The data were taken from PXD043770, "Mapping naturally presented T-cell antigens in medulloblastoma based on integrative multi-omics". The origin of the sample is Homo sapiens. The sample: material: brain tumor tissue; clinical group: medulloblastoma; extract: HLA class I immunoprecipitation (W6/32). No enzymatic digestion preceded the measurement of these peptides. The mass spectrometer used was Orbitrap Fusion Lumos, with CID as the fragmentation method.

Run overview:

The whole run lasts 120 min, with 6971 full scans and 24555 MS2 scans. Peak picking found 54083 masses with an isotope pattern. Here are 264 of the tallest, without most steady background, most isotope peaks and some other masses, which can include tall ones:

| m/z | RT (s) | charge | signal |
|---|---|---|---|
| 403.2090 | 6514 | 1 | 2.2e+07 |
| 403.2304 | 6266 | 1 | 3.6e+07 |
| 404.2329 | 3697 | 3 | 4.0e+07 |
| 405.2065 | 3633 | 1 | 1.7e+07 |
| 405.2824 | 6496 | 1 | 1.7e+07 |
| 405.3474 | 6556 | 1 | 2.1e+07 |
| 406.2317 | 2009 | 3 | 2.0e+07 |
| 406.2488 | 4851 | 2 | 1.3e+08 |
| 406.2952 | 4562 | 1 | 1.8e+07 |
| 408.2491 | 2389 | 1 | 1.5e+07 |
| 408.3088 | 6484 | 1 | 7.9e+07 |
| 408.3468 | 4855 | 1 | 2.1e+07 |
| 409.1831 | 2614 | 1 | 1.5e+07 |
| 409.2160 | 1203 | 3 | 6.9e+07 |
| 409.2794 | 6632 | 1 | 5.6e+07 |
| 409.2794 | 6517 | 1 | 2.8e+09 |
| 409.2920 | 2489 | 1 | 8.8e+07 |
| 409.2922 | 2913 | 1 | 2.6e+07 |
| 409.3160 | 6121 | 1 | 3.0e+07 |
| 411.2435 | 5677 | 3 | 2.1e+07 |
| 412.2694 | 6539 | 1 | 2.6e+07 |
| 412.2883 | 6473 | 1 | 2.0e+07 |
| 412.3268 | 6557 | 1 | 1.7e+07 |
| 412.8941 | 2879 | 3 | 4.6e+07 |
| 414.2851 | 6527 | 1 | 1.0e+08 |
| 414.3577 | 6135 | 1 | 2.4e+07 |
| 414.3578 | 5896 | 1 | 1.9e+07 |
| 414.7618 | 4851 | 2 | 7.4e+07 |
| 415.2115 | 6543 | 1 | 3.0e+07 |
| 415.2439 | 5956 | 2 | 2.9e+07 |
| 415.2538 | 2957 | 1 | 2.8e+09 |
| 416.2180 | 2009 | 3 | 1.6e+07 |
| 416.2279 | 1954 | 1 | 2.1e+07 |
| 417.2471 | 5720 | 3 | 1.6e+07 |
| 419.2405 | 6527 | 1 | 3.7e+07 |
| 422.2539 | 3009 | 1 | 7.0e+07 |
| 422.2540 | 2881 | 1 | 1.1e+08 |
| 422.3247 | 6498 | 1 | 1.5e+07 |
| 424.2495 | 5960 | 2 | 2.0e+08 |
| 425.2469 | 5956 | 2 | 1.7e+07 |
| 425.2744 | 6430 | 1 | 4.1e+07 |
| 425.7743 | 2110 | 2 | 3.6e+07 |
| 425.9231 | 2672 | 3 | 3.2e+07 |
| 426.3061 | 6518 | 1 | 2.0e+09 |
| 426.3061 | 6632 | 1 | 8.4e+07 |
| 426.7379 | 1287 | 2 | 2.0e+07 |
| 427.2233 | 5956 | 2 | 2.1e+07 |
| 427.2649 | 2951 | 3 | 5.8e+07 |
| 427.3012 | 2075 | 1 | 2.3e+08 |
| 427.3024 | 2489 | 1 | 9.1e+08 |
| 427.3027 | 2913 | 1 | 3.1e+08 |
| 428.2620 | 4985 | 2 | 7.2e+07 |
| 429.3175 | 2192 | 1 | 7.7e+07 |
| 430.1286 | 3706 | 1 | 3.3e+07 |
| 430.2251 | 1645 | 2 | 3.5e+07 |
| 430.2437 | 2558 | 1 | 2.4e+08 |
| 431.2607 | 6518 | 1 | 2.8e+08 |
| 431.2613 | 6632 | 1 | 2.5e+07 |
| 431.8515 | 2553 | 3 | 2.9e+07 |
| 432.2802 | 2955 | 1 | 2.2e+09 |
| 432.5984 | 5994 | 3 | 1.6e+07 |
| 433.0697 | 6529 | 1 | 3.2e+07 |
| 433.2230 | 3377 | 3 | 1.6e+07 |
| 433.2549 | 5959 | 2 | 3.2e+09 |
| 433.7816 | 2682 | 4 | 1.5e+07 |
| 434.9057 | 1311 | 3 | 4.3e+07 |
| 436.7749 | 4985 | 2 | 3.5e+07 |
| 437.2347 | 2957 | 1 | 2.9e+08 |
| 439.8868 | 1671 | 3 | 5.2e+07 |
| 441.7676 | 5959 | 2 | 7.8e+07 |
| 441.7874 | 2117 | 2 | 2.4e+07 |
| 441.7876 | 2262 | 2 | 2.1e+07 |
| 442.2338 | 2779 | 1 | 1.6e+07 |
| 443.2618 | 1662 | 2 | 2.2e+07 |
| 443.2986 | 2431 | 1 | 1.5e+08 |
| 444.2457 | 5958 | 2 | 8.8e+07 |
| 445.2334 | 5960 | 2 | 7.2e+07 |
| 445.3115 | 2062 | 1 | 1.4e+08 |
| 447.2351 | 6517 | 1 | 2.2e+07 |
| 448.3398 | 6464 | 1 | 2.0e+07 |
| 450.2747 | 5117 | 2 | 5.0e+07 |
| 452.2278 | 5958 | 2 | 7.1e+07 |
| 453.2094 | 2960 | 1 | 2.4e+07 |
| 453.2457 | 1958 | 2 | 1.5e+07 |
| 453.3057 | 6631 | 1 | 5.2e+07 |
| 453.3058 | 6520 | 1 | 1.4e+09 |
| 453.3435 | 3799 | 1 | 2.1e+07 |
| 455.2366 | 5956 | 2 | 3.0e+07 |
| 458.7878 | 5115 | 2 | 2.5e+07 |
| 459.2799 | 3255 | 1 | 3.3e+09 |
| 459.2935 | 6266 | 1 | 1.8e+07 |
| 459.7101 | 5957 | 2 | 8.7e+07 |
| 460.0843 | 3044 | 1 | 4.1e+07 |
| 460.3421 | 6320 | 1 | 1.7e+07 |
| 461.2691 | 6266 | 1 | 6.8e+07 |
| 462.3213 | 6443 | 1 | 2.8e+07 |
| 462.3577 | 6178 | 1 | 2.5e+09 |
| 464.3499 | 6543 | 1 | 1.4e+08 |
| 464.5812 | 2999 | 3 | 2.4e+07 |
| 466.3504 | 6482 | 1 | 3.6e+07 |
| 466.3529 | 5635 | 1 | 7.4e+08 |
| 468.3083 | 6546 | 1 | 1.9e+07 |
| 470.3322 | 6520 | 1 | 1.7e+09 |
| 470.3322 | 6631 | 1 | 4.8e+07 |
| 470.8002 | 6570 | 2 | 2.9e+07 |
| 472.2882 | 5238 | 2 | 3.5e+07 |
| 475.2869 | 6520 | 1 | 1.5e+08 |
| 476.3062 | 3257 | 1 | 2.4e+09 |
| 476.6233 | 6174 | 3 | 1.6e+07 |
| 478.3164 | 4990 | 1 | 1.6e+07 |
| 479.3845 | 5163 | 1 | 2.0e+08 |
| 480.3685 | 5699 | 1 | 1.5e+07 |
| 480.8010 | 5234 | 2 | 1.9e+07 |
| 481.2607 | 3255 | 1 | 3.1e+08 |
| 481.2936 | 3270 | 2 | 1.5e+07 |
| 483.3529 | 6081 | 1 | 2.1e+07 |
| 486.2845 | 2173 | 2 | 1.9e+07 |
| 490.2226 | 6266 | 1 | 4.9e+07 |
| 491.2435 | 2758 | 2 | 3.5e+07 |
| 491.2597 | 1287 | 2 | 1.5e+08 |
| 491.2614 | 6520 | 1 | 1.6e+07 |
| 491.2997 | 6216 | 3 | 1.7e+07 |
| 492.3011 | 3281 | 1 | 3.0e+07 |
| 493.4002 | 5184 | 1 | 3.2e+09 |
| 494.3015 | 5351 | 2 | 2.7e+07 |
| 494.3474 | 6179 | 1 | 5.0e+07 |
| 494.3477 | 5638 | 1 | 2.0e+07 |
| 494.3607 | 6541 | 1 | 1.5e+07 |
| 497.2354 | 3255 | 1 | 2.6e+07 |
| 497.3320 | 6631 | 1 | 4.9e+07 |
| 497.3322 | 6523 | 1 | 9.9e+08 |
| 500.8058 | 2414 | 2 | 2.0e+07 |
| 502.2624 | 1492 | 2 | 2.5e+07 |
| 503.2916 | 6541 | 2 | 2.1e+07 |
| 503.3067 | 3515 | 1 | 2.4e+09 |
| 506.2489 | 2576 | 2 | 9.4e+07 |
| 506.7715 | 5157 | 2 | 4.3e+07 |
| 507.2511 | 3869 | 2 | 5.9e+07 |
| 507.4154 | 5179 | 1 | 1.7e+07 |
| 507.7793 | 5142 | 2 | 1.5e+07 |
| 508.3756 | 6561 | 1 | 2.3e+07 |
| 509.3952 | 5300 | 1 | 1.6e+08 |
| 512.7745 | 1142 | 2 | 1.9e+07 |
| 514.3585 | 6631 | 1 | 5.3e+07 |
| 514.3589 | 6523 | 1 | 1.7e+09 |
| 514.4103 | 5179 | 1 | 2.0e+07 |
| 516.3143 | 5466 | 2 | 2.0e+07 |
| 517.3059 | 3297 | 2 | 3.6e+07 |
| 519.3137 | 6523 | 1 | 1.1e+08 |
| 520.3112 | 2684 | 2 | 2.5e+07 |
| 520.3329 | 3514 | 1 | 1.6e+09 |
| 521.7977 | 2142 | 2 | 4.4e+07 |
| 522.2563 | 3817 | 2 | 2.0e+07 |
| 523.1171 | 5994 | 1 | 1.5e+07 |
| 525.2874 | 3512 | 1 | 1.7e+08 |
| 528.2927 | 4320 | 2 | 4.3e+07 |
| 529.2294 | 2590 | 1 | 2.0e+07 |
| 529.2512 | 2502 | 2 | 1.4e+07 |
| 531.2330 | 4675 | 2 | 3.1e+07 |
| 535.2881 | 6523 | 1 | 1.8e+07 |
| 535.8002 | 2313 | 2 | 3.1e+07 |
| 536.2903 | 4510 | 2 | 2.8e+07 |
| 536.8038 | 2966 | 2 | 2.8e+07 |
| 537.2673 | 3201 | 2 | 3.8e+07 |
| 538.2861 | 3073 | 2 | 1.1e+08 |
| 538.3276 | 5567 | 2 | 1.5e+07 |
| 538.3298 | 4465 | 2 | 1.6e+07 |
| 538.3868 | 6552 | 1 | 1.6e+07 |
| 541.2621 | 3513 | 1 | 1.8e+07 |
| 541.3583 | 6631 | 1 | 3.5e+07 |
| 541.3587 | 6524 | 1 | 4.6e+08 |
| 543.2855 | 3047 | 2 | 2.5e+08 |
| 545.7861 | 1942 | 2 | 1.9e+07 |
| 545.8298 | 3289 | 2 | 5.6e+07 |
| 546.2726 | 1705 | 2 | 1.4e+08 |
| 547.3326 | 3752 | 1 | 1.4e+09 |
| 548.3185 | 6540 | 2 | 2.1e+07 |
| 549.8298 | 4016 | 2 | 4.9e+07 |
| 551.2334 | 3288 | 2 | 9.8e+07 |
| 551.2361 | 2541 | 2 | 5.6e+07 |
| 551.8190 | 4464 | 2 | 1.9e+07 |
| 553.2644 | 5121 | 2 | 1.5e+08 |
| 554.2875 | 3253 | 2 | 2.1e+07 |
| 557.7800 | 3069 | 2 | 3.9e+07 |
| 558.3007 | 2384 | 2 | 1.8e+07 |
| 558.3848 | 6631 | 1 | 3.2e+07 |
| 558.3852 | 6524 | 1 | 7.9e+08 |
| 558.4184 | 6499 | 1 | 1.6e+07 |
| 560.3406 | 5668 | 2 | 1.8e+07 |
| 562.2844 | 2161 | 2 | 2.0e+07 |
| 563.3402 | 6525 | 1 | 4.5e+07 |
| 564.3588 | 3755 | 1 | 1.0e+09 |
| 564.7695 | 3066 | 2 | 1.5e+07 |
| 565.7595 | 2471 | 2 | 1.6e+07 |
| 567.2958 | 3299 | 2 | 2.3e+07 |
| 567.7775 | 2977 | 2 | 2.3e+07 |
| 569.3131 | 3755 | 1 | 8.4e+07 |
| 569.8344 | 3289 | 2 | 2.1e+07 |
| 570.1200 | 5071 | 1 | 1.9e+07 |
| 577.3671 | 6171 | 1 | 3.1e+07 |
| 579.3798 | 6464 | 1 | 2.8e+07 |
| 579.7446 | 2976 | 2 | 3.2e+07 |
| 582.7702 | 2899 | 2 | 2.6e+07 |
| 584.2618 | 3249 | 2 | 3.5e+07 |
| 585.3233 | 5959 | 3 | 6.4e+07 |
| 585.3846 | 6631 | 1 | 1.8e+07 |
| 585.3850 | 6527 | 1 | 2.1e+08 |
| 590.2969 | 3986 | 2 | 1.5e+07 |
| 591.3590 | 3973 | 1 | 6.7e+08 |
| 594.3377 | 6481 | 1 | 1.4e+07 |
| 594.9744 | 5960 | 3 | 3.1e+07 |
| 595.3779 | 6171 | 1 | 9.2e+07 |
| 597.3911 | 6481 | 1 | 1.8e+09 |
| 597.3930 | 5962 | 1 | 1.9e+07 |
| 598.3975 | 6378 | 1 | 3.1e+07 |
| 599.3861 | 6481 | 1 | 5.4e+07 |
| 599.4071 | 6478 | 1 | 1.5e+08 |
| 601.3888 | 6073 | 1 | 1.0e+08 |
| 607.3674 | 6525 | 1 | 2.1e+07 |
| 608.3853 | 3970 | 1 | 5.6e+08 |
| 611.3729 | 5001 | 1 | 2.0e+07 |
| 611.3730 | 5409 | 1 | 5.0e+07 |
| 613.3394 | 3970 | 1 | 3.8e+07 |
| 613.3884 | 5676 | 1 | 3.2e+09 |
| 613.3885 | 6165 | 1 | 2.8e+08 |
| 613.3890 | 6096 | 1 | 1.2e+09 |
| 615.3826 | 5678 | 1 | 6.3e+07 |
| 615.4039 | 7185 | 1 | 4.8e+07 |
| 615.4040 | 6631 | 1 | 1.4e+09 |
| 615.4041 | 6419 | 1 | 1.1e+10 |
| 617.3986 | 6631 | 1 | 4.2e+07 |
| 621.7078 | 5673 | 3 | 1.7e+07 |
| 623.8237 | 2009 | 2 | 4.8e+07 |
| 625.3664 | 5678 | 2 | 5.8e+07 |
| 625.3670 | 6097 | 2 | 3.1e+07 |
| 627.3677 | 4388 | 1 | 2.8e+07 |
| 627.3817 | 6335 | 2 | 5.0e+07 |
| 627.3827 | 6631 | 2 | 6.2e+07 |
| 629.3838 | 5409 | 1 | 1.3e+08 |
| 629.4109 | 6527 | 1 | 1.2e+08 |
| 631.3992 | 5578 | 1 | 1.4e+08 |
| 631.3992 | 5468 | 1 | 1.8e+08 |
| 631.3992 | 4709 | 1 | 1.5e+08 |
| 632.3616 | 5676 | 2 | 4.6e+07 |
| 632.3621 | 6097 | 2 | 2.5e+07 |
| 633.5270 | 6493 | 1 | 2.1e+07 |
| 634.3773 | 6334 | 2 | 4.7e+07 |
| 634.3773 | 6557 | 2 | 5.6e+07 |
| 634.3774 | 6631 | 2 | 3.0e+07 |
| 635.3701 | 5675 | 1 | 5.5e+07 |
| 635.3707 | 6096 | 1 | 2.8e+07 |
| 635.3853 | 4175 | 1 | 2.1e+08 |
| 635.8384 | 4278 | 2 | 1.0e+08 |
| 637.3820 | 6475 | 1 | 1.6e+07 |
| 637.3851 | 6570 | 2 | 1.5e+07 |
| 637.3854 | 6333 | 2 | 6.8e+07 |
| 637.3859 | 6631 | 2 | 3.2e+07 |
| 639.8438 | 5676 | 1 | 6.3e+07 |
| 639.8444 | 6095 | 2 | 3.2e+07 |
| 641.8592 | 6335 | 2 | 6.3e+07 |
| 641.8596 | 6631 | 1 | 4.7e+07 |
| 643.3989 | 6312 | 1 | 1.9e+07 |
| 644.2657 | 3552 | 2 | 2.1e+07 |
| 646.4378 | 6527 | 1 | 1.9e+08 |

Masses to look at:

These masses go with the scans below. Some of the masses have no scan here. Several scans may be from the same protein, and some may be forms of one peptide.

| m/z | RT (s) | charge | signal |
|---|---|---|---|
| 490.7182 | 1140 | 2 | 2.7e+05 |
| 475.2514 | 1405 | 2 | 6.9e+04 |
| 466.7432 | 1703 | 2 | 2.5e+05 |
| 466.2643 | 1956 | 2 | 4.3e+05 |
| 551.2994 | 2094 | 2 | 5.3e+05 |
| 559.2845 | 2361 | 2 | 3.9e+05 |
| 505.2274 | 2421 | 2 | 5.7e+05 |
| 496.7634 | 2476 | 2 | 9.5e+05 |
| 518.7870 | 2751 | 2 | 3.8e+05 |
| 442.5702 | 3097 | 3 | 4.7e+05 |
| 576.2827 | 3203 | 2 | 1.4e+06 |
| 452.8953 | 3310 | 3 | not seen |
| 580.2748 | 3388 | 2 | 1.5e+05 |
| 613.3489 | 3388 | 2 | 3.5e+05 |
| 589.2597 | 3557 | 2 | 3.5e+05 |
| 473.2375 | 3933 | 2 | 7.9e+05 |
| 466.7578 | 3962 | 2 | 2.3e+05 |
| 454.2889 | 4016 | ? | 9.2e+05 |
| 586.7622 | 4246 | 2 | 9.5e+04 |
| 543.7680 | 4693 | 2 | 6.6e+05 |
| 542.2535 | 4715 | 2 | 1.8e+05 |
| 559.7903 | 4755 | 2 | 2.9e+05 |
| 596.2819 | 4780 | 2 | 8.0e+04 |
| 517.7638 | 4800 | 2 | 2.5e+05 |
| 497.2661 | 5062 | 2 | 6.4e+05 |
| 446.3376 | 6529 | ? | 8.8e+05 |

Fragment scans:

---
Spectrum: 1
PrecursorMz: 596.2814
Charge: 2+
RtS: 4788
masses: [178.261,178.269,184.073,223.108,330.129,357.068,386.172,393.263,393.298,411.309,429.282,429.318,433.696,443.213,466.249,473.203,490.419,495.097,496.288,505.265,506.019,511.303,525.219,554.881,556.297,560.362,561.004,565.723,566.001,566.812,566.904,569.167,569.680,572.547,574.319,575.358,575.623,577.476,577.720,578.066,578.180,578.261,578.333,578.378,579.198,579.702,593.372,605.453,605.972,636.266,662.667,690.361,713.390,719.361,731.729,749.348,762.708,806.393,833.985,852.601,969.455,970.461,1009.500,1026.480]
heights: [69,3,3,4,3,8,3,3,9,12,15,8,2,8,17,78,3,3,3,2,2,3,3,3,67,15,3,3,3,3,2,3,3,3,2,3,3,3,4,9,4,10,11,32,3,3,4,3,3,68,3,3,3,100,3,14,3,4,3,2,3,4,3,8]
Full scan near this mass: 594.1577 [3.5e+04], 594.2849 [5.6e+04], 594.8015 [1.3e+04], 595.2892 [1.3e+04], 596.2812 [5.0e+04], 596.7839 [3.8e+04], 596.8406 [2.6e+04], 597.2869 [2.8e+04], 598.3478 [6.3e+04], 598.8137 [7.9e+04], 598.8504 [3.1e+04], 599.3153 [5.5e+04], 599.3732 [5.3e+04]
Likeliest peptide: EEAIIYSYGF
How sure: 0.99
Alternative assignments: nothing close
Protein: Serine palmitoyltransferase 1 (SPTLC1, O15269)
Annotation: y2 (223.108), b3 (330.129), y3 (386.172), b4 (443.213), y4 (473.203), b5 (556.297), y5 (636.266), b6 (719.361), y6 (749.348), b7 (806.393), b8 (969.455), b8 iso1 (970.461), b9 (1026.480)

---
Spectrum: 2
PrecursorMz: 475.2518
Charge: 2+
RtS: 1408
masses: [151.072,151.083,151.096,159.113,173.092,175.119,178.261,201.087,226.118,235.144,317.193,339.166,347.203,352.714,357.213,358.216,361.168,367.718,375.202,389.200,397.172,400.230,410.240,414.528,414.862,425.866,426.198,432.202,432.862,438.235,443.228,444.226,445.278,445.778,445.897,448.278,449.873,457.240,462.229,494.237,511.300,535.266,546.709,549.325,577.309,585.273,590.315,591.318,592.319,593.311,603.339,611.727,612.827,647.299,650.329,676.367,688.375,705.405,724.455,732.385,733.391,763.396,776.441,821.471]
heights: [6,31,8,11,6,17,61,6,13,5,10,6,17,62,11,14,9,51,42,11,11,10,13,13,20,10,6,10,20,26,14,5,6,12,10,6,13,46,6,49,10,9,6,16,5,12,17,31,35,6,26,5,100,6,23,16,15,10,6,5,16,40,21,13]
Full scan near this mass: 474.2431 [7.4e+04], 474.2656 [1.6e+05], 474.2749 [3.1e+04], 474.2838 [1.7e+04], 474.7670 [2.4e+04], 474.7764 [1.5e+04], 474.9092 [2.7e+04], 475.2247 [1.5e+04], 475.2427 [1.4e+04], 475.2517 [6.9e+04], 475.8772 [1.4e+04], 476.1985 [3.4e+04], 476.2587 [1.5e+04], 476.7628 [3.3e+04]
Likeliest peptide: SVSTIDTAR
How sure: 0.85
Alternative assignments: nothing close
Protein: Centrosome-associated protein ALMS1 (ALMS1, Q8TCU4)
Annotation: a2 (159.113), y1 (175.119), y3 (347.203), y4 (462.229), y6 (676.367), y7 (763.396)

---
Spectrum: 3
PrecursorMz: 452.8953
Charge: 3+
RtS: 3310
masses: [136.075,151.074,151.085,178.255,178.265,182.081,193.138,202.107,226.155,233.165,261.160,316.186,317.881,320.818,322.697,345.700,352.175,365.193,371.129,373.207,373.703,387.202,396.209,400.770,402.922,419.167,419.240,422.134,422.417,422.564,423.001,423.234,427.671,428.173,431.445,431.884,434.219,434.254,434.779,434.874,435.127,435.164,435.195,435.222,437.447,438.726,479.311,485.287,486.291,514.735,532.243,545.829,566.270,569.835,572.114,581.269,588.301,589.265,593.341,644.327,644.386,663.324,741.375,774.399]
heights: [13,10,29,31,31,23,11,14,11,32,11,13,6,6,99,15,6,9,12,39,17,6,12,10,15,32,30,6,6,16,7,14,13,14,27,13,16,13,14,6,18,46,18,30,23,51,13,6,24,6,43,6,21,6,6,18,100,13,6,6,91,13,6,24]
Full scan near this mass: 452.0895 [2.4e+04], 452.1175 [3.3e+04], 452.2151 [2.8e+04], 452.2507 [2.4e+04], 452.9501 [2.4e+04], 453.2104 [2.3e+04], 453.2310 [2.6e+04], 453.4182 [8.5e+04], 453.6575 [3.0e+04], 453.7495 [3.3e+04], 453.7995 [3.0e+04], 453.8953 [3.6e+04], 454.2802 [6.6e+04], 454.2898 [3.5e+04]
Likeliest peptide: RFFDPLRNEY
How sure: 0.90
Alternative assignments: nothing close
Protein: Potassium voltage-gated channel subfamily A member 6 (KCNA6, P17658)
Annotation: imm. Y (136.075), y1 (182.081), y6-H2O^2+ (387.202), y6^2+ (396.209), b3-NH3 (434.219), b4 (566.270), y4 (581.269), b9^2+ (588.301), b5 (663.324)

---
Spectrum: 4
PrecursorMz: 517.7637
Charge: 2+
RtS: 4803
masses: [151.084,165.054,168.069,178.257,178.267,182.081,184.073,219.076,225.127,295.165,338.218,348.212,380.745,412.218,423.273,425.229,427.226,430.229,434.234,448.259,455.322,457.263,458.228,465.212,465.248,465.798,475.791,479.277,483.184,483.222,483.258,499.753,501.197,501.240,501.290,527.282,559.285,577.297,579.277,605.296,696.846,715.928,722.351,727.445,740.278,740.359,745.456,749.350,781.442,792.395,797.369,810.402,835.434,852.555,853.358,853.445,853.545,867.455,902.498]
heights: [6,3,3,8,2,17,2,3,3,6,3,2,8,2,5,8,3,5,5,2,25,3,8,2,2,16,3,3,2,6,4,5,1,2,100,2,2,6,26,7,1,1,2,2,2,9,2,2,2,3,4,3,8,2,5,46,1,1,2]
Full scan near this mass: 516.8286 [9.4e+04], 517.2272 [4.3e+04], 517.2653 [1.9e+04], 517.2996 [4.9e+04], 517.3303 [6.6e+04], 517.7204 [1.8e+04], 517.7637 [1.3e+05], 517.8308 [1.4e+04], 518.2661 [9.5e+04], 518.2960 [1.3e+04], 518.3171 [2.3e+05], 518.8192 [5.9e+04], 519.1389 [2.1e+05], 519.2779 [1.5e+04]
Likeliest peptide: TALGSFYLY
How sure: 0.99
Alternative assignments: nothing close
Protein: Bromo adjacent homology domain-containing 1 protein (BAHD1, Q8TBE0)
Annotation: y1 (182.081), y2 (295.165), b5-H2O (412.218), b5 (430.229), y3 (458.228), b6-H2O (559.285), b6 (577.297), y4 (605.296), b7-H2O (722.351), b7 (740.359), y6 (749.350), b8-H2O (835.434), b8 (853.445)

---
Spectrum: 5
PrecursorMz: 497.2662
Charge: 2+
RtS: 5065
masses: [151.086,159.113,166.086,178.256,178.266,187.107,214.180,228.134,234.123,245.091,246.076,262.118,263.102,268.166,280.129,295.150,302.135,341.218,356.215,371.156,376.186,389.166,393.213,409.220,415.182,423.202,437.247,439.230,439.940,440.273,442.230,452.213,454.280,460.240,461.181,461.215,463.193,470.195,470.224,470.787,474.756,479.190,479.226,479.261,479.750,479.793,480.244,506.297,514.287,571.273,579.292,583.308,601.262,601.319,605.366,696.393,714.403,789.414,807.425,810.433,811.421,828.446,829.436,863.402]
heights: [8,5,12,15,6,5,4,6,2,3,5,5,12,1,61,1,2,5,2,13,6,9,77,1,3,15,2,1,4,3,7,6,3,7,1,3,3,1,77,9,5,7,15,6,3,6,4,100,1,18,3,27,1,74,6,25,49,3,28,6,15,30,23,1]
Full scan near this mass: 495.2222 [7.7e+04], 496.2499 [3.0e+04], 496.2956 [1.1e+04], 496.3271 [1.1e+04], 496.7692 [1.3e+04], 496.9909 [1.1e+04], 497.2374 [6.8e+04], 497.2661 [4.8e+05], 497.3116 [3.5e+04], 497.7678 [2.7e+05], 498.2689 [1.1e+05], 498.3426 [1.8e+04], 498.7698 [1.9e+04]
Likeliest peptide: SVSDVLLNF
How sure: 0.98
Alternative assignments: nothing close
Protein: Centrosome-associated protein ALMS1 (ALMS1, Q8TCU4)
Annotation: a2 (159.113), y1 (166.086), b2 (187.107), internal-LN (228.134), y2-H2O (262.118), y2-NH3 (263.102), y2 (280.129), internal-VSD (302.135), internal-LLN (341.218), b4-H2O (371.156), y3-NH3 (376.186), b4 (389.166), y3 (393.213), b5-H2O (470.224), y4 (506.297), b6-H2O (583.308), b6 (601.319), y5 (605.366), b7-H2O (696.393), b7 (714.403), y7-H2O (789.414), y7 (807.425), b8-H2O (810.433), b8-NH3 (811.421), b8 (828.446)
Likely co-fragmented peptide: GEDLGVAFW, 2+, precursor 497.24. Ions: b4 (415.182), y3 (423.202), b6 (571.273), y5 (579.292)

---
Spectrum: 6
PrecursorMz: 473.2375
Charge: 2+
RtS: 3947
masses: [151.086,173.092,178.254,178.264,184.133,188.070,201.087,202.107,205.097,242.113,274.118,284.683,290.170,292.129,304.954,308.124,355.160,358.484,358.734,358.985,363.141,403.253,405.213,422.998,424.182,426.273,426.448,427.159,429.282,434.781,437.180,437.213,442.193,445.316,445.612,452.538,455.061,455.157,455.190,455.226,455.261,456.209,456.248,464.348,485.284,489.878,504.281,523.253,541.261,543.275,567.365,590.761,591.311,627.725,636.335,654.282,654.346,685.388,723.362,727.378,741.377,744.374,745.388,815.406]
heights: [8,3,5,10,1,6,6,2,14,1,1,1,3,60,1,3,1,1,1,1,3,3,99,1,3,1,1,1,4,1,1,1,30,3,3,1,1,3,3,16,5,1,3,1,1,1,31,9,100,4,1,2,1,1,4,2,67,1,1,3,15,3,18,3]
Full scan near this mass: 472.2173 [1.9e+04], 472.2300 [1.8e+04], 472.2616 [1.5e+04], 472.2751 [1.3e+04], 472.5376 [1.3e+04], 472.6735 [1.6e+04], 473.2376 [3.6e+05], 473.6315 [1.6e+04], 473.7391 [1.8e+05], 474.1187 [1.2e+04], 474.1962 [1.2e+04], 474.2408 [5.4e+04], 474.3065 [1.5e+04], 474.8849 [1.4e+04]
Likeliest peptide: AEPGSVISW
How sure: 0.99
Alternative assignments: nothing close
Protein: Leukocyte immunoglobulin-like receptor subfamily B member 4 (LILRB4, Q8NHJ6) (or a close relative)
Annotation: a2 (173.092), b2 (201.087), y1 (205.097), internal-PGS (242.113), y2-H2O (274.118), y2 (292.129), b4 (355.160), y3 (405.213), b5-H2O (424.182), b5 (442.193), y4 (504.281), b6-H2O (523.253), b6 (541.261), y5 (591.311), b7-H2O (636.335), b7 (654.346), b8-H2O (723.362), y7-H2O (727.378), b8 (741.377), y7 (745.388)

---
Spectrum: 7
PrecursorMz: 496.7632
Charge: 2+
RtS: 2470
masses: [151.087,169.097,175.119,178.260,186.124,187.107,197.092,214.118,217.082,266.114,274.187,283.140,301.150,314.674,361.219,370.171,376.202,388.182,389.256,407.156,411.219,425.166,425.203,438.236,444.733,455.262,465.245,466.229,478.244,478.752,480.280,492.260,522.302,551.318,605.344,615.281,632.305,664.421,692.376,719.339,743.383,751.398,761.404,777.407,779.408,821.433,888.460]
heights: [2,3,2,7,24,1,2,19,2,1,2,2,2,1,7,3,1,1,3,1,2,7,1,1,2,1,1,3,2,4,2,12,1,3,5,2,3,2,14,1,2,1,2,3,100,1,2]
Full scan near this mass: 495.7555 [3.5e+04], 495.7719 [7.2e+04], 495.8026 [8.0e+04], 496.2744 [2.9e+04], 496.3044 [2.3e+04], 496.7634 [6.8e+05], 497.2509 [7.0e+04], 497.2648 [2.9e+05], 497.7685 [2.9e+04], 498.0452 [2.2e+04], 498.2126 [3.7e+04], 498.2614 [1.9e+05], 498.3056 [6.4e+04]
Likeliest peptide: NVSSIMSVR
How sure: 0.99
Alternative assignments: nothing close
Protein: Carbonyl reductase [NADPH] 1 (CBR1, P16152)
Annotation: internal-VS-H2O (169.097), y1 (175.119), a2 (186.124), internal-VS (187.107), b2-NH3 (197.092), b2 (214.118), y2 (274.187), b3-H2O (283.140), b3 (301.150), y3 (361.219), b4-H2O (370.171), b4 (388.182), y4 (492.260), y5 (605.344), b6-NH3 (615.281), b6 (632.305), y6 (692.376), b7 (719.339), y7-H2O (761.404), y7 (779.408)

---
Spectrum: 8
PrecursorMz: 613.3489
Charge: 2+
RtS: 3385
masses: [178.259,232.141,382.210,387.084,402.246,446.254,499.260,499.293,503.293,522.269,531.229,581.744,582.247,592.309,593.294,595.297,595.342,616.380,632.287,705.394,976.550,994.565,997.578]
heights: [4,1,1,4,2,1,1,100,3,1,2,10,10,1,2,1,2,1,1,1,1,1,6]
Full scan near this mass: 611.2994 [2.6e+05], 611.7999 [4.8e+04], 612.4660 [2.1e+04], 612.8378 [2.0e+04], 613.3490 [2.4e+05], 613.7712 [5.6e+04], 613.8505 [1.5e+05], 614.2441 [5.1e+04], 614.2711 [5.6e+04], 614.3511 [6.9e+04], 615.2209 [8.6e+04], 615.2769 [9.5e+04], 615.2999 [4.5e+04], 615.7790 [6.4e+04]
Likeliest peptide: EVPGGGIITGIGR
How sure: 0.90
Alternative assignments: nothing close
Protein: Methylcrotonoyl-CoA carboxylase beta chain, mitochondrial (MCCC2, Q9HCC0)
Annotation: y2 (232.141), internal-PGGGI (382.210), y4 (402.246), y11^2+ (499.293), y5 (503.293), b7-H2O (592.309), y6 (616.380), b8-H2O (705.394), b11-H2O (976.550), b11 (994.565), y11 (997.578)

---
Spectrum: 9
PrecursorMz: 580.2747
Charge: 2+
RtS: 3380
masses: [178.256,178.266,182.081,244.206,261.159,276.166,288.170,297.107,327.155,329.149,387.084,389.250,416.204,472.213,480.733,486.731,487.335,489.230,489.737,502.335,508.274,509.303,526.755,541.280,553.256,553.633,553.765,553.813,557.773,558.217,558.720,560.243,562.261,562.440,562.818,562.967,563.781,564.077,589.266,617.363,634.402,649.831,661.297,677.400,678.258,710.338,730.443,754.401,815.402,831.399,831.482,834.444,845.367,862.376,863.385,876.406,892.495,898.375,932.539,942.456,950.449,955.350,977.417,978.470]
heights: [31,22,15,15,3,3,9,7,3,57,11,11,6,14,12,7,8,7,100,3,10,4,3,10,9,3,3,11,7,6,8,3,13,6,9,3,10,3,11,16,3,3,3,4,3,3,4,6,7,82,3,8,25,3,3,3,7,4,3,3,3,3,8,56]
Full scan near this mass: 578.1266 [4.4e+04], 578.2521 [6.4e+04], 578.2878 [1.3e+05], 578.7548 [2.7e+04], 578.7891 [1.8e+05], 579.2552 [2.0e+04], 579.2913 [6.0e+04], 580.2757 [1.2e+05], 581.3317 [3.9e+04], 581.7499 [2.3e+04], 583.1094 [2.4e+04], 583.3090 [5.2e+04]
Likeliest peptide: HFSSTTGLFY
How sure: 0.75
Alternative assignments: nothing close
Protein: Putative serine/threonine-protein kinase PRKY (PRKY, O43930), if the peptide is right
Annotation: y1 (182.081), internal-LF (261.159), y2 (329.149), b8^2+ (416.204), b9-H2O^2+ (480.733), b9^2+ (489.737), b5 (560.243), b6 (661.297), b8 (831.399), b9 (978.470)

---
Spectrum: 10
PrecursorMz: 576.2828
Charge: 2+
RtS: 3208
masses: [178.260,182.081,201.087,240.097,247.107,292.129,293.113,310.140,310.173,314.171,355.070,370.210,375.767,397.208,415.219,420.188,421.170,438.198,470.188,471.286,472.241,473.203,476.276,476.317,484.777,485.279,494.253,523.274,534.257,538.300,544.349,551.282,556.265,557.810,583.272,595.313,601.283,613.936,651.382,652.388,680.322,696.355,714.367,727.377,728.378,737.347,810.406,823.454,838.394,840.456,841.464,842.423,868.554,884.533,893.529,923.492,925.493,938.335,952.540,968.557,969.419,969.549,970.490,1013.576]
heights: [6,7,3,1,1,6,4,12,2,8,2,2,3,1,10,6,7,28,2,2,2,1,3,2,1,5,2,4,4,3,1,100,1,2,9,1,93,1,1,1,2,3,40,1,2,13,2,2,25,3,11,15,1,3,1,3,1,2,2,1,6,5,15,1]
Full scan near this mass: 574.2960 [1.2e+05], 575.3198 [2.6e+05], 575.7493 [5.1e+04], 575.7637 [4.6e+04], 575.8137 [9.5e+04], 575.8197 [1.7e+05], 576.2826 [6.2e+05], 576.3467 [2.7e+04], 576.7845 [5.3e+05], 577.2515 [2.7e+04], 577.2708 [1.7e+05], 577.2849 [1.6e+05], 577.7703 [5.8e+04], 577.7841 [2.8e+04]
Likeliest peptide: AEITGEIQQY
How sure: 0.99
Alternative assignments: nothing close
Protein: Son of sevenless homolog 1 (SOS1, Q07889) (or a close relative)
Annotation: y1 (182.081), b2 (201.087), y2-H2O (292.129), y2-NH3 (293.113), y2 (310.140), b3 (314.171), internal-IQQ (370.210), b4-H2O (397.208), b4 (415.219), y3-H2O (420.188), y3-NH3 (421.170), y3 (438.198), b5 (472.241), y4-NH3 (534.257), y4 (551.282), b6-H2O (583.272), b6 (601.283), y5 (680.322), b7-H2O (696.355), b7 (714.367), y6 (737.347), y7 (838.394), b8 (842.423), b9 (970.490)

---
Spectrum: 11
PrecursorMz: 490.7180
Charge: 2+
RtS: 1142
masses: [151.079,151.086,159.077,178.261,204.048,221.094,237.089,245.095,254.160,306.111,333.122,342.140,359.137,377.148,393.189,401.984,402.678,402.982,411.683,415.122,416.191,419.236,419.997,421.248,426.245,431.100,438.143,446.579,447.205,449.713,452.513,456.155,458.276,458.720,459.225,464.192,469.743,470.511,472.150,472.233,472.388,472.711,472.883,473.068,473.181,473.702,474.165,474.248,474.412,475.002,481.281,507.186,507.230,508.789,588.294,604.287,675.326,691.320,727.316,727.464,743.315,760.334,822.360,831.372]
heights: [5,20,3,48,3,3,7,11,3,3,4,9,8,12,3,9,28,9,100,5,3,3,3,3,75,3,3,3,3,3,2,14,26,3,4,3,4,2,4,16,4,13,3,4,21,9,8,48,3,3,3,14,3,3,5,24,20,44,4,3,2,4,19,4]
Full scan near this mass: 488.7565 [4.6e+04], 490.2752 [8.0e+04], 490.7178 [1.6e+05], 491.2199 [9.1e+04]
Likeliest peptide: SAM(ox)SNPRAM
How sure: 0.98
Alternative assignments: nothing close
Protein: Ubiquilin-1 (UBQLN1, Q9UMX0) (or a close relative)
Annotation: b2 (159.077), y2 (221.094), b3 (306.111), y7-H2O^2+ (402.678), y7^2+ (411.683), b8^2+ (416.191), y8^2+ (447.205), precursor-CH4SO^2+ (458.720), y4 (474.248), b5 (507.186), y5 (588.294), y6 (675.326), b7-NH3 (743.315), b7 (760.334), y7 (822.360), b8 (831.372)

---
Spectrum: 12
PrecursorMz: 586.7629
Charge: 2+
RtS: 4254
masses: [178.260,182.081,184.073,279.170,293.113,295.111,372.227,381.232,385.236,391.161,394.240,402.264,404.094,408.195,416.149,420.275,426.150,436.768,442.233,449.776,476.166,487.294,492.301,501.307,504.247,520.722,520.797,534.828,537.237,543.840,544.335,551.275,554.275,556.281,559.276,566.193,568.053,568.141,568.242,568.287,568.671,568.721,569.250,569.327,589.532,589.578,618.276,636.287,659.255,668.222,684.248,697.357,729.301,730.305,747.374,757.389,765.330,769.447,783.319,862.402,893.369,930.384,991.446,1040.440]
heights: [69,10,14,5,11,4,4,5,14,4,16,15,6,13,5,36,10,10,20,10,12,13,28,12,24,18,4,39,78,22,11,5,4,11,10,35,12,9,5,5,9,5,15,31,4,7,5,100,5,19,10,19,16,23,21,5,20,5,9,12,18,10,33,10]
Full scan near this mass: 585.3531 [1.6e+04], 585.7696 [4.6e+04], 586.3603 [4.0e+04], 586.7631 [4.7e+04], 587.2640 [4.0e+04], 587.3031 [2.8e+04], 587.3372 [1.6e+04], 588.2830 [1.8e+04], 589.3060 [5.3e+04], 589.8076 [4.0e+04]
Likeliest peptide: YMIEPIDEY
How sure: 0.99
Alternative assignments: nothing close
Protein: Heat shock protein HSP 90-alpha (HSP90AA1, P07900)
Annotation: y1 (182.081), y2-H2O (293.113), b2 (295.111), b3 (408.195), y3 (426.150), b4 (537.237), y5-H2O (618.276), y5 (636.287), b6 (747.374), y6 (765.330), b7 (862.402), b8 (991.446)

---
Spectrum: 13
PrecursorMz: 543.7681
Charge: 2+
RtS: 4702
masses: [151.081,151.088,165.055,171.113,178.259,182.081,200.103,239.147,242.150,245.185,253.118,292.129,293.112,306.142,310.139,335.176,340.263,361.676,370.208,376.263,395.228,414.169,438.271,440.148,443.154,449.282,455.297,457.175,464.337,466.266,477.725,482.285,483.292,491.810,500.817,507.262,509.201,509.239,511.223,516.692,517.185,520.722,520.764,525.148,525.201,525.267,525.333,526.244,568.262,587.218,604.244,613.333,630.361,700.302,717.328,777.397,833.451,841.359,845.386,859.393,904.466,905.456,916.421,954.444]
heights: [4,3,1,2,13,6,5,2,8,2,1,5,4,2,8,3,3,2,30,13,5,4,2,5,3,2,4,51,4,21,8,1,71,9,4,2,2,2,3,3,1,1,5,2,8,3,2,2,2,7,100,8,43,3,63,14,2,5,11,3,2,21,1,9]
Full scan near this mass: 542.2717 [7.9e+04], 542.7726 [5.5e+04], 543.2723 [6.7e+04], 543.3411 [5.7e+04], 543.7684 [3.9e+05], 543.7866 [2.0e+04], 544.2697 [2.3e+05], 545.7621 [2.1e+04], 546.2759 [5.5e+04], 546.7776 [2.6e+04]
Likeliest peptide: GLAQIFM(ox)QY
How sure: 0.99
Alternative assignments: nothing close
Protein: Vacuolar protein sorting-associated protein 11 homolog (VPS11, Q9H270)
Annotation: b2 (171.113), y1 (182.081), internal-AQ (200.103), b3 (242.150), y2-H2O (292.129), y2-NH3 (293.112), y2 (310.139), b4 (370.208), y3-NH3 (440.148), a5 (455.297), y3 (457.175), b5-NH3 (466.266), b5 (483.292), y4-NH3 (587.218), y4 (604.244), b6-NH3 (613.333), b6 (630.361), y5-NH3 (700.302), y5 (717.328), b7 (777.397), y6 (845.386), b8 (905.456), y7 (916.421)

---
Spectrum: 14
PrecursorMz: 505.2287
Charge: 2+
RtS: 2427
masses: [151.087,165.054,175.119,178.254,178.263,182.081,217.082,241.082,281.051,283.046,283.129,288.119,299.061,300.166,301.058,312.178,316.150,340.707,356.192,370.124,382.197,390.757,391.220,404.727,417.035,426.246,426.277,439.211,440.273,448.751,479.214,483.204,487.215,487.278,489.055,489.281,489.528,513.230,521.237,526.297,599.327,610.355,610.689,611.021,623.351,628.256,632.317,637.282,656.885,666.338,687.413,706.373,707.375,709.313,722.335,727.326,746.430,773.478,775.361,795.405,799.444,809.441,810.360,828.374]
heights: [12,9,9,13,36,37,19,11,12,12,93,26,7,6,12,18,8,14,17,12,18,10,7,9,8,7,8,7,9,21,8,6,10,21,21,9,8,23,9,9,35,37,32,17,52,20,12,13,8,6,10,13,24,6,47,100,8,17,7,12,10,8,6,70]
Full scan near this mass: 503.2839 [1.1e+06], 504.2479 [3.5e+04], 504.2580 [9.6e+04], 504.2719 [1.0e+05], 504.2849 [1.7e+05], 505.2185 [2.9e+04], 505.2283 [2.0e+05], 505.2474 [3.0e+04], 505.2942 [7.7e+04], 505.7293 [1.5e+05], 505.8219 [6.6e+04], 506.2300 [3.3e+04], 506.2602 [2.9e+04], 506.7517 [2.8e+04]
Likeliest peptide: SEAPQDVTY
How sure: 0.99
Alternative assignments: nothing close
Protein: Leukocyte immunoglobulin-like receptor subfamily B member 4 (LILRB4, Q8NHJ6) (or a close relative)
Annotation: y1 (182.081), b2 (217.082), y2 (283.129), b3 (288.119), internal-DVT (316.150), y3 (382.197), y4-H2O (479.214), b5 (513.230), b6 (628.256), b7-H2O (709.313), y6 (722.335), b7 (727.326), y7-H2O (775.361), b8-H2O (810.360), b8 (828.374)

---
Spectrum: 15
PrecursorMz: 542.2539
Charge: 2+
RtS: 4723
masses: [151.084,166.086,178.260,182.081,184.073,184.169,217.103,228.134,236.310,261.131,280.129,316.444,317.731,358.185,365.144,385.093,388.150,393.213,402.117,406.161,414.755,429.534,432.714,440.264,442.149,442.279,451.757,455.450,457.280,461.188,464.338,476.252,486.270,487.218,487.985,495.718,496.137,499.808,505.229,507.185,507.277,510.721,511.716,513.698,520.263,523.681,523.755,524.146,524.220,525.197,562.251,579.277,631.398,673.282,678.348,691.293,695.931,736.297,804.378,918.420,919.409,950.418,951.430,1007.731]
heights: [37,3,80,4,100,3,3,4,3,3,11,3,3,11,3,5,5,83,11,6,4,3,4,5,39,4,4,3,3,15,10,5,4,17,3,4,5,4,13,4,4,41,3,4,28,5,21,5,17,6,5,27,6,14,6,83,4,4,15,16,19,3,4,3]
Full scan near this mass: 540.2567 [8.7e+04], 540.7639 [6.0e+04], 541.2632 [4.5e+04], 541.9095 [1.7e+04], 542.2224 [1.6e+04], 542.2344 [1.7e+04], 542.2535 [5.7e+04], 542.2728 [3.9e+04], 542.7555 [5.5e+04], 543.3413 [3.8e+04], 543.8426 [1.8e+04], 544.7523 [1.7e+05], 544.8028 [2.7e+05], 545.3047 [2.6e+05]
Likeliest peptide: EEFVGELNF
How sure: 0.99
Alternative assignments: nothing close
Protein: Superkiller complex protein 2 (SKIC2, Q15477)
Annotation: y1 (166.086), y2 (280.129), b3-H2O (388.150), y3 (393.213), b3 (406.161), b4-H2O (487.218), b4 (505.229), b5 (562.251), y5 (579.277), b6-H2O (673.282), y6 (678.348), b6 (691.293), b7 (804.378), b8 (918.420)

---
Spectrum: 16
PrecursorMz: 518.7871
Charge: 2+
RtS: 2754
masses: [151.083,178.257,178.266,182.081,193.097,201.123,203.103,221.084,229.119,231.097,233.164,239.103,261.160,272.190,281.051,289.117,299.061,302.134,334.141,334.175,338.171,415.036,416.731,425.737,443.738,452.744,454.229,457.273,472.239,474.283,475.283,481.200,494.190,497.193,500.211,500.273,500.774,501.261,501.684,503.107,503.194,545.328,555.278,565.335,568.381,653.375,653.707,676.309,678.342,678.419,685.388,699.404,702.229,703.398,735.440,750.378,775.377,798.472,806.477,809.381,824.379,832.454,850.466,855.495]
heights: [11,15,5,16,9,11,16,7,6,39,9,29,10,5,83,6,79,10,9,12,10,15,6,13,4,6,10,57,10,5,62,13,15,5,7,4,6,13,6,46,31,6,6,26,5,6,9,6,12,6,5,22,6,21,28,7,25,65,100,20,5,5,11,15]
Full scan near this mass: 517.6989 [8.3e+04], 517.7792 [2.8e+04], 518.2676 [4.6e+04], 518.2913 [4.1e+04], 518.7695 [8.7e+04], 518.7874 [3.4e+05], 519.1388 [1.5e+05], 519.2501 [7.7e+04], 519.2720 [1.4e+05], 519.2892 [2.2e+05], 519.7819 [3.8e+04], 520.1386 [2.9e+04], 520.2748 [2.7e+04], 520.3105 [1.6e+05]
Likeliest peptide: TEAGLKVVGY
How sure: 0.99
Alternative assignments: nothing close
Protein: GSK3B-interacting protein (GSKIP, Q9P0R6)
Annotation: y1 (182.081), a2 (203.103), b2 (231.097), y2 (239.103), b3 (302.134), y3 (338.171), b5-H2O (454.229), b5 (472.239), y5 (565.335), y6 (678.419), b7 (699.404), y7 (735.440), b8 (798.472), y8 (806.477), b9 (855.495)
Likely co-fragmented peptide: DAFGTGIVEK, 2+, precursor 518.77. Ions: b3 (334.141), y5 (545.328), y7 (703.398), y8 (850.466)

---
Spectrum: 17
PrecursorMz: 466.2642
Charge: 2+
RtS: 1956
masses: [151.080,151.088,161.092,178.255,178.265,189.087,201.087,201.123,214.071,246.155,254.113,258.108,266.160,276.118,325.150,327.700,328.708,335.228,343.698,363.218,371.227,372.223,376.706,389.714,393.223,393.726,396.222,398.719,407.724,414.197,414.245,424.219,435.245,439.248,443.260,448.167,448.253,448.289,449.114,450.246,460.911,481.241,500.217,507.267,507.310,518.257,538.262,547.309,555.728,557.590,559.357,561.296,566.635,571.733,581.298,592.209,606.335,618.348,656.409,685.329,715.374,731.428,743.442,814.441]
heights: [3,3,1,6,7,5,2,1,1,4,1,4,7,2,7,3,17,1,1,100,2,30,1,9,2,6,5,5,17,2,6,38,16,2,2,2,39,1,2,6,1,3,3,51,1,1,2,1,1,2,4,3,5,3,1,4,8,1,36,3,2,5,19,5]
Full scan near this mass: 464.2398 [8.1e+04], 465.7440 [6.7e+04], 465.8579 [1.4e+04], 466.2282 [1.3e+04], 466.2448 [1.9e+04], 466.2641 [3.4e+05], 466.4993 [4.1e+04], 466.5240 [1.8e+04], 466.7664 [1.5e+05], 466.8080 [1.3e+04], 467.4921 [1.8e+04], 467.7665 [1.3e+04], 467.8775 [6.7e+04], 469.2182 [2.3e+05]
Likeliest peptide: TSSPVSRVV
How sure: 0.99
Alternative assignments: nothing close
Protein: Mapk-regulated corepressor-interacting protein 1 (MCRIP1, C9JLW8)
Annotation: a2 (161.092), b2 (189.087), b3-H2O (258.108), b3 (276.118), y6^2+ (328.708), y7-H2O^2+ (363.218), y7^2+ (372.223), b8-H2O^2+ (398.719), b8^2+ (407.724), y4-NH3 (443.260), y5 (559.357), y6 (656.409), b7 (715.374), y7 (743.442), b8 (814.441)

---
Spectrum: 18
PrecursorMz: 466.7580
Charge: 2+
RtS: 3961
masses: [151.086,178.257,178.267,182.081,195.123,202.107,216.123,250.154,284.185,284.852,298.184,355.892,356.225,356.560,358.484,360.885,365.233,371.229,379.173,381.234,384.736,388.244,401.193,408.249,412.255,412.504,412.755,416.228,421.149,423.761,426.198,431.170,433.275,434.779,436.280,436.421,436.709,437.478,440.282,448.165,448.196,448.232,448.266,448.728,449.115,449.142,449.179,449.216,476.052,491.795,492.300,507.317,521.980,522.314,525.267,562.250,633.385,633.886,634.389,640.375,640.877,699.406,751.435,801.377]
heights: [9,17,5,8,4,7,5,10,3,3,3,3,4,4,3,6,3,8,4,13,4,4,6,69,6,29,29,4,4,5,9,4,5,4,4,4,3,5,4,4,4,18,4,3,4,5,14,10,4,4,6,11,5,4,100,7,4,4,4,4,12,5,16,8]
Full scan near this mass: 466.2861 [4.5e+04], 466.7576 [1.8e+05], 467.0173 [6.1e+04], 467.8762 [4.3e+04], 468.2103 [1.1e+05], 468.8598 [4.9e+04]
Likeliest peptide: AEPGAVLLY
How sure: 0.90
Alternative assignments: nothing close
Protein: Conserved oligomeric Golgi complex subunit 6 (COG6, Q9Y2V7)
Annotation: y1 (182.081), y3 (408.249), b5 (426.198), y4 (507.317), b6 (525.267), b8 (751.435)

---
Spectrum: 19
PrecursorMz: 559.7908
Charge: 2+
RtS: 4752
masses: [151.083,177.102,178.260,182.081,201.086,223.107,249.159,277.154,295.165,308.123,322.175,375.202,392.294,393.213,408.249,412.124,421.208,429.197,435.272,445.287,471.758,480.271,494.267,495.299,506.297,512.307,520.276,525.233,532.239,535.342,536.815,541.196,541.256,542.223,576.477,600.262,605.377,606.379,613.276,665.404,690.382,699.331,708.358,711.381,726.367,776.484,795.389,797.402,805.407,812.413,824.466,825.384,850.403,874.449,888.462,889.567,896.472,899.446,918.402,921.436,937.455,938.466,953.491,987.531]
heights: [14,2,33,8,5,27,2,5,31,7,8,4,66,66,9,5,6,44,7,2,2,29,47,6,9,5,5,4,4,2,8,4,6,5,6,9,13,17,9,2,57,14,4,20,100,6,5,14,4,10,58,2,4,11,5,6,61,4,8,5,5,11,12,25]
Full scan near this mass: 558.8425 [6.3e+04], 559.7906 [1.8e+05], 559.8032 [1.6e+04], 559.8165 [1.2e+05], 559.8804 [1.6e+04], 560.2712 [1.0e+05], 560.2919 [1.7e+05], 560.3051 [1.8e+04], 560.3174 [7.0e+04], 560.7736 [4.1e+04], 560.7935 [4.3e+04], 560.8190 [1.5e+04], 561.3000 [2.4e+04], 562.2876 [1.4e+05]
Likeliest peptide: AELDPSIAVGF
How sure: 0.99
Alternative assignments: nothing close
Protein: Cysteine protease ATG4B (ATG4B, Q9Y4P1)
Annotation: b2 (201.086), y2 (223.107), y3 (322.175), y4-H2O (375.202), y4 (393.213), b4 (429.197), y5 (506.297), y7 (690.382), b7-H2O (708.358), b7 (726.367), b8 (797.402), y8 (805.407), b9 (896.472), b10 (953.491)

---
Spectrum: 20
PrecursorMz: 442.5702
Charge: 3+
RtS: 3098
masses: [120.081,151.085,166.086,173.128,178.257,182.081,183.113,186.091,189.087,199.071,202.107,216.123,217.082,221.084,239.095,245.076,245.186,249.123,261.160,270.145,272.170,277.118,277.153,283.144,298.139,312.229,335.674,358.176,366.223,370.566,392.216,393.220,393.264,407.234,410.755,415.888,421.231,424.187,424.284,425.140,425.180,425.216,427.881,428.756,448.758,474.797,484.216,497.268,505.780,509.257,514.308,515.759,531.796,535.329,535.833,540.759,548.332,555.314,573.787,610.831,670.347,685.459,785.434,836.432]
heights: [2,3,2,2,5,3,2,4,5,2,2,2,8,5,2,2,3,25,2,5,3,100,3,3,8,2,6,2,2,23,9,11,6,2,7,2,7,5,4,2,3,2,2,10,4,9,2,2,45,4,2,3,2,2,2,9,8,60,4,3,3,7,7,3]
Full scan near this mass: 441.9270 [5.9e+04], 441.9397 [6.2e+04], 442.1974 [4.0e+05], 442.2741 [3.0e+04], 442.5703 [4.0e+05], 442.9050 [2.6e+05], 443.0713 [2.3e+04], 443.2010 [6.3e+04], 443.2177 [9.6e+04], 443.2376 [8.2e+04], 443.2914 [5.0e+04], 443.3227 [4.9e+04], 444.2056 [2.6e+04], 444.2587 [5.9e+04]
Likeliest peptide: DTVNLLFNHPR
How sure: 0.99
Alternative assignments: nothing close
Protein: Protocadherin-12 (PCDH12, Q9NPG4)
Annotation: imm. F (120.081), a2 (189.087), b2-H2O (199.071), b2 (217.082), y2 (272.170), b3-H2O (298.139), y5^2+ (335.674), y6^2+ (392.216), y7^2+ (448.758), y8-NH3^2+ (497.268), y8^2+ (505.780), y9^2+ (555.314), y5 (670.347)

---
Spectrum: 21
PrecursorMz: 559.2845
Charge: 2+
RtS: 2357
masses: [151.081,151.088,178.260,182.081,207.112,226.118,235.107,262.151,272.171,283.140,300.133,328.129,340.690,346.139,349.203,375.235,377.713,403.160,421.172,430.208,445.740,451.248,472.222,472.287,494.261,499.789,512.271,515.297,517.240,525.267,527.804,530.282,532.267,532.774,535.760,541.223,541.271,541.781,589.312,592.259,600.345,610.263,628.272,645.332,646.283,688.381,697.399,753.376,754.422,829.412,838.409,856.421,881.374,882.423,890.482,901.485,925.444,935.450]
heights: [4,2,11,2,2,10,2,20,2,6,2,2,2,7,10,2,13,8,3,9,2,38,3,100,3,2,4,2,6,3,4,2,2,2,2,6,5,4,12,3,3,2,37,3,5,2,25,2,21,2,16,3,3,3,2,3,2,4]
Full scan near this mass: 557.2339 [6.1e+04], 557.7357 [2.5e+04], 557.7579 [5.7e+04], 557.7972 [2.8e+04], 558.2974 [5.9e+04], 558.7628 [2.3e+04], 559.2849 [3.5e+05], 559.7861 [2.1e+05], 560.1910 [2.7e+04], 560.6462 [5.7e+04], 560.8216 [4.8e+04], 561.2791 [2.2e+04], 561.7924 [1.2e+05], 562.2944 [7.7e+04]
Likeliest peptide: ESFGPQPISR
How sure: 0.99
Alternative assignments: nothing close
Protein: DNA repair protein RAD51 homolog 1 (RAD51, Q06609)
Annotation: internal-SF-CO (207.112), internal-PQ (226.118), internal-SF (235.107), y2 (262.151), internal-GPQ (283.140), y6-NH3^2+ (340.690), b3-H2O (346.139), y6^2+ (349.203), y3 (375.235), y7^2+ (377.713), b4-H2O (403.160), b4 (421.172), internal-FGPQ (430.208), y8^2+ (451.248), y4 (472.287), y5 (600.345), b6-H2O (628.272), b6 (646.283), y6 (697.399), y7 (754.422), b8-H2O (838.409), b8 (856.421), y8 (901.485), b9-H2O (925.444)

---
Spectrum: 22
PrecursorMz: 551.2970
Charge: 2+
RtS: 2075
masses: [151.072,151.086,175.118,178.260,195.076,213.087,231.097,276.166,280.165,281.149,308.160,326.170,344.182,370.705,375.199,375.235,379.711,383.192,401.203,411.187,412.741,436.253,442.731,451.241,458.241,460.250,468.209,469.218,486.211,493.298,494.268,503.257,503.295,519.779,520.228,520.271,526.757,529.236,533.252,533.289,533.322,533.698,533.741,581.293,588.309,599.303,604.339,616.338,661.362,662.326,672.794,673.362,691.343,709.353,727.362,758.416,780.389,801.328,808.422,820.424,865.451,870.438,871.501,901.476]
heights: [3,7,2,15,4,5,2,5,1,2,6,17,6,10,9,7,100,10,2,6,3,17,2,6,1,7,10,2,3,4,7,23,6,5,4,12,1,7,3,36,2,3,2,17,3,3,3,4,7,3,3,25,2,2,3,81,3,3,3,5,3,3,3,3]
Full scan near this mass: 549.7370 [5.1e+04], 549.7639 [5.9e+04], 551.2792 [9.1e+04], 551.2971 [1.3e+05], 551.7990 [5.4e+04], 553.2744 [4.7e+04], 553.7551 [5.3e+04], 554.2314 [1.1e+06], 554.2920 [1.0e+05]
Likeliest peptide: ETLPGTQVTR
How sure: 0.99
Alternative assignments: nothing close
Protein: TPR and ankyrin repeat-containing protein 1 (TRANK1, O15050)
Annotation: y1 (175.118), b2-H2O (213.087), b2 (231.097), y2 (276.166), b3-H2O (326.170), b3 (344.182), y7-H2O^2+ (370.705), y3 (375.235), y7^2+ (379.711), y8^2+ (436.253), y4 (503.295), b6-H2O (581.293), b6 (599.303), y5 (604.339), y6 (661.362), b7-H2O (709.353), b7 (727.362), y7 (758.416), b8-H2O (808.422), y8 (871.501)

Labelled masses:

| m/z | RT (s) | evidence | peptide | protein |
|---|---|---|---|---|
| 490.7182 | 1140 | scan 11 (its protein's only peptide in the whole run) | SAM(ox)SNPRAM | UBQLN1 (or a close relative) (rests on one peptide) |
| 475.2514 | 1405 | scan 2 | SVSTIDTAR | ALMS1 |
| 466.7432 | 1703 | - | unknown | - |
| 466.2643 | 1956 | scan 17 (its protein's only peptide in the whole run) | TSSPVSRVV | MCRIP1 (rests on one peptide) |
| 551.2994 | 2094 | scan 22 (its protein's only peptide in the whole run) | ETLPGTQVTR | TRANK1 (rests on one peptide) |
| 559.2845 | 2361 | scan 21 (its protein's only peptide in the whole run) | ESFGPQPISR | RAD51 (rests on one peptide) |
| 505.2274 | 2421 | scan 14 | SEAPQDVTY | LILRB4 (or a close relative) |
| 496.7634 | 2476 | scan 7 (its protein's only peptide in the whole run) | NVSSIMSVR | CBR1 (rests on one peptide) |
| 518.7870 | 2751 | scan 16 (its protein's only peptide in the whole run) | TEAGLKVVGY | GSKIP (rests on one peptide) |
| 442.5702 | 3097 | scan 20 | DTVNLLFNHPR | PCDH12 |
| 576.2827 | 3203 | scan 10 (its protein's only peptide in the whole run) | AEITGEIQQY | SOS1 (or a close relative) (rests on one peptide) |
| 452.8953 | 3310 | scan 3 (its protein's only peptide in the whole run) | RFFDPLRNEY | KCNA6 (rests on one peptide) |
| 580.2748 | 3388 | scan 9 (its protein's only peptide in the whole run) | HFSSTTGLFY (uncertain) | PRKY, if the peptide is right (rests on one peptide) |
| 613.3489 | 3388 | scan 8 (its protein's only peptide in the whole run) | EVPGGGIITGIGR | MCCC2 (rests on one peptide) |
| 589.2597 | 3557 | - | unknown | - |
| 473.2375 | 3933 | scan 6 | AEPGSVISW | LILRB4 (or a close relative) |
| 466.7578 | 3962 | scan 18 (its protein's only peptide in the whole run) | AEPGAVLLY | COG6 (rests on one peptide) |
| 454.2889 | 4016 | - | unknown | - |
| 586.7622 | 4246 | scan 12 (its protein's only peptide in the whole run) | YMIEPIDEY | HSP90AA1 (rests on one peptide) |
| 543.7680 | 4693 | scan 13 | GLAQIFM(ox)QY | VPS11 |
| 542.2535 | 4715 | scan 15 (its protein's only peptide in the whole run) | EEFVGELNF | SKIC2 (rests on one peptide) |
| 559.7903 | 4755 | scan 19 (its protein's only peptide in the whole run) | AELDPSIAVGF | ATG4B (rests on one peptide) |
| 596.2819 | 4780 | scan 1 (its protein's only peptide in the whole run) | EEAIIYSYGF | SPTLC1 (rests on one peptide) |
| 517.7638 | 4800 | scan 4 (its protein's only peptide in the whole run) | TALGSFYLY | BAHD1 (rests on one peptide) |
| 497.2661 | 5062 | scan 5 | SVSDVLLNF | ALMS1 |
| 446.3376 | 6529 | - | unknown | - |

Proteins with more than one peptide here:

- Scans 2 and 5: 2 peptides of Centrosome-associated protein ALMS1 (ALMS1, Q8TCU4). These scans cover residues 2438-2446 and 3781-3789 of its 4168 residues.
- Scans 6 and 14: 2 peptides of Leukocyte immunoglobulin-like receptor subfamily B member 4 (LILRB4, Q8NHJ6). These scans cover residues 33-41 and 404-412 of its 448 residues. Each could also come from a close relative.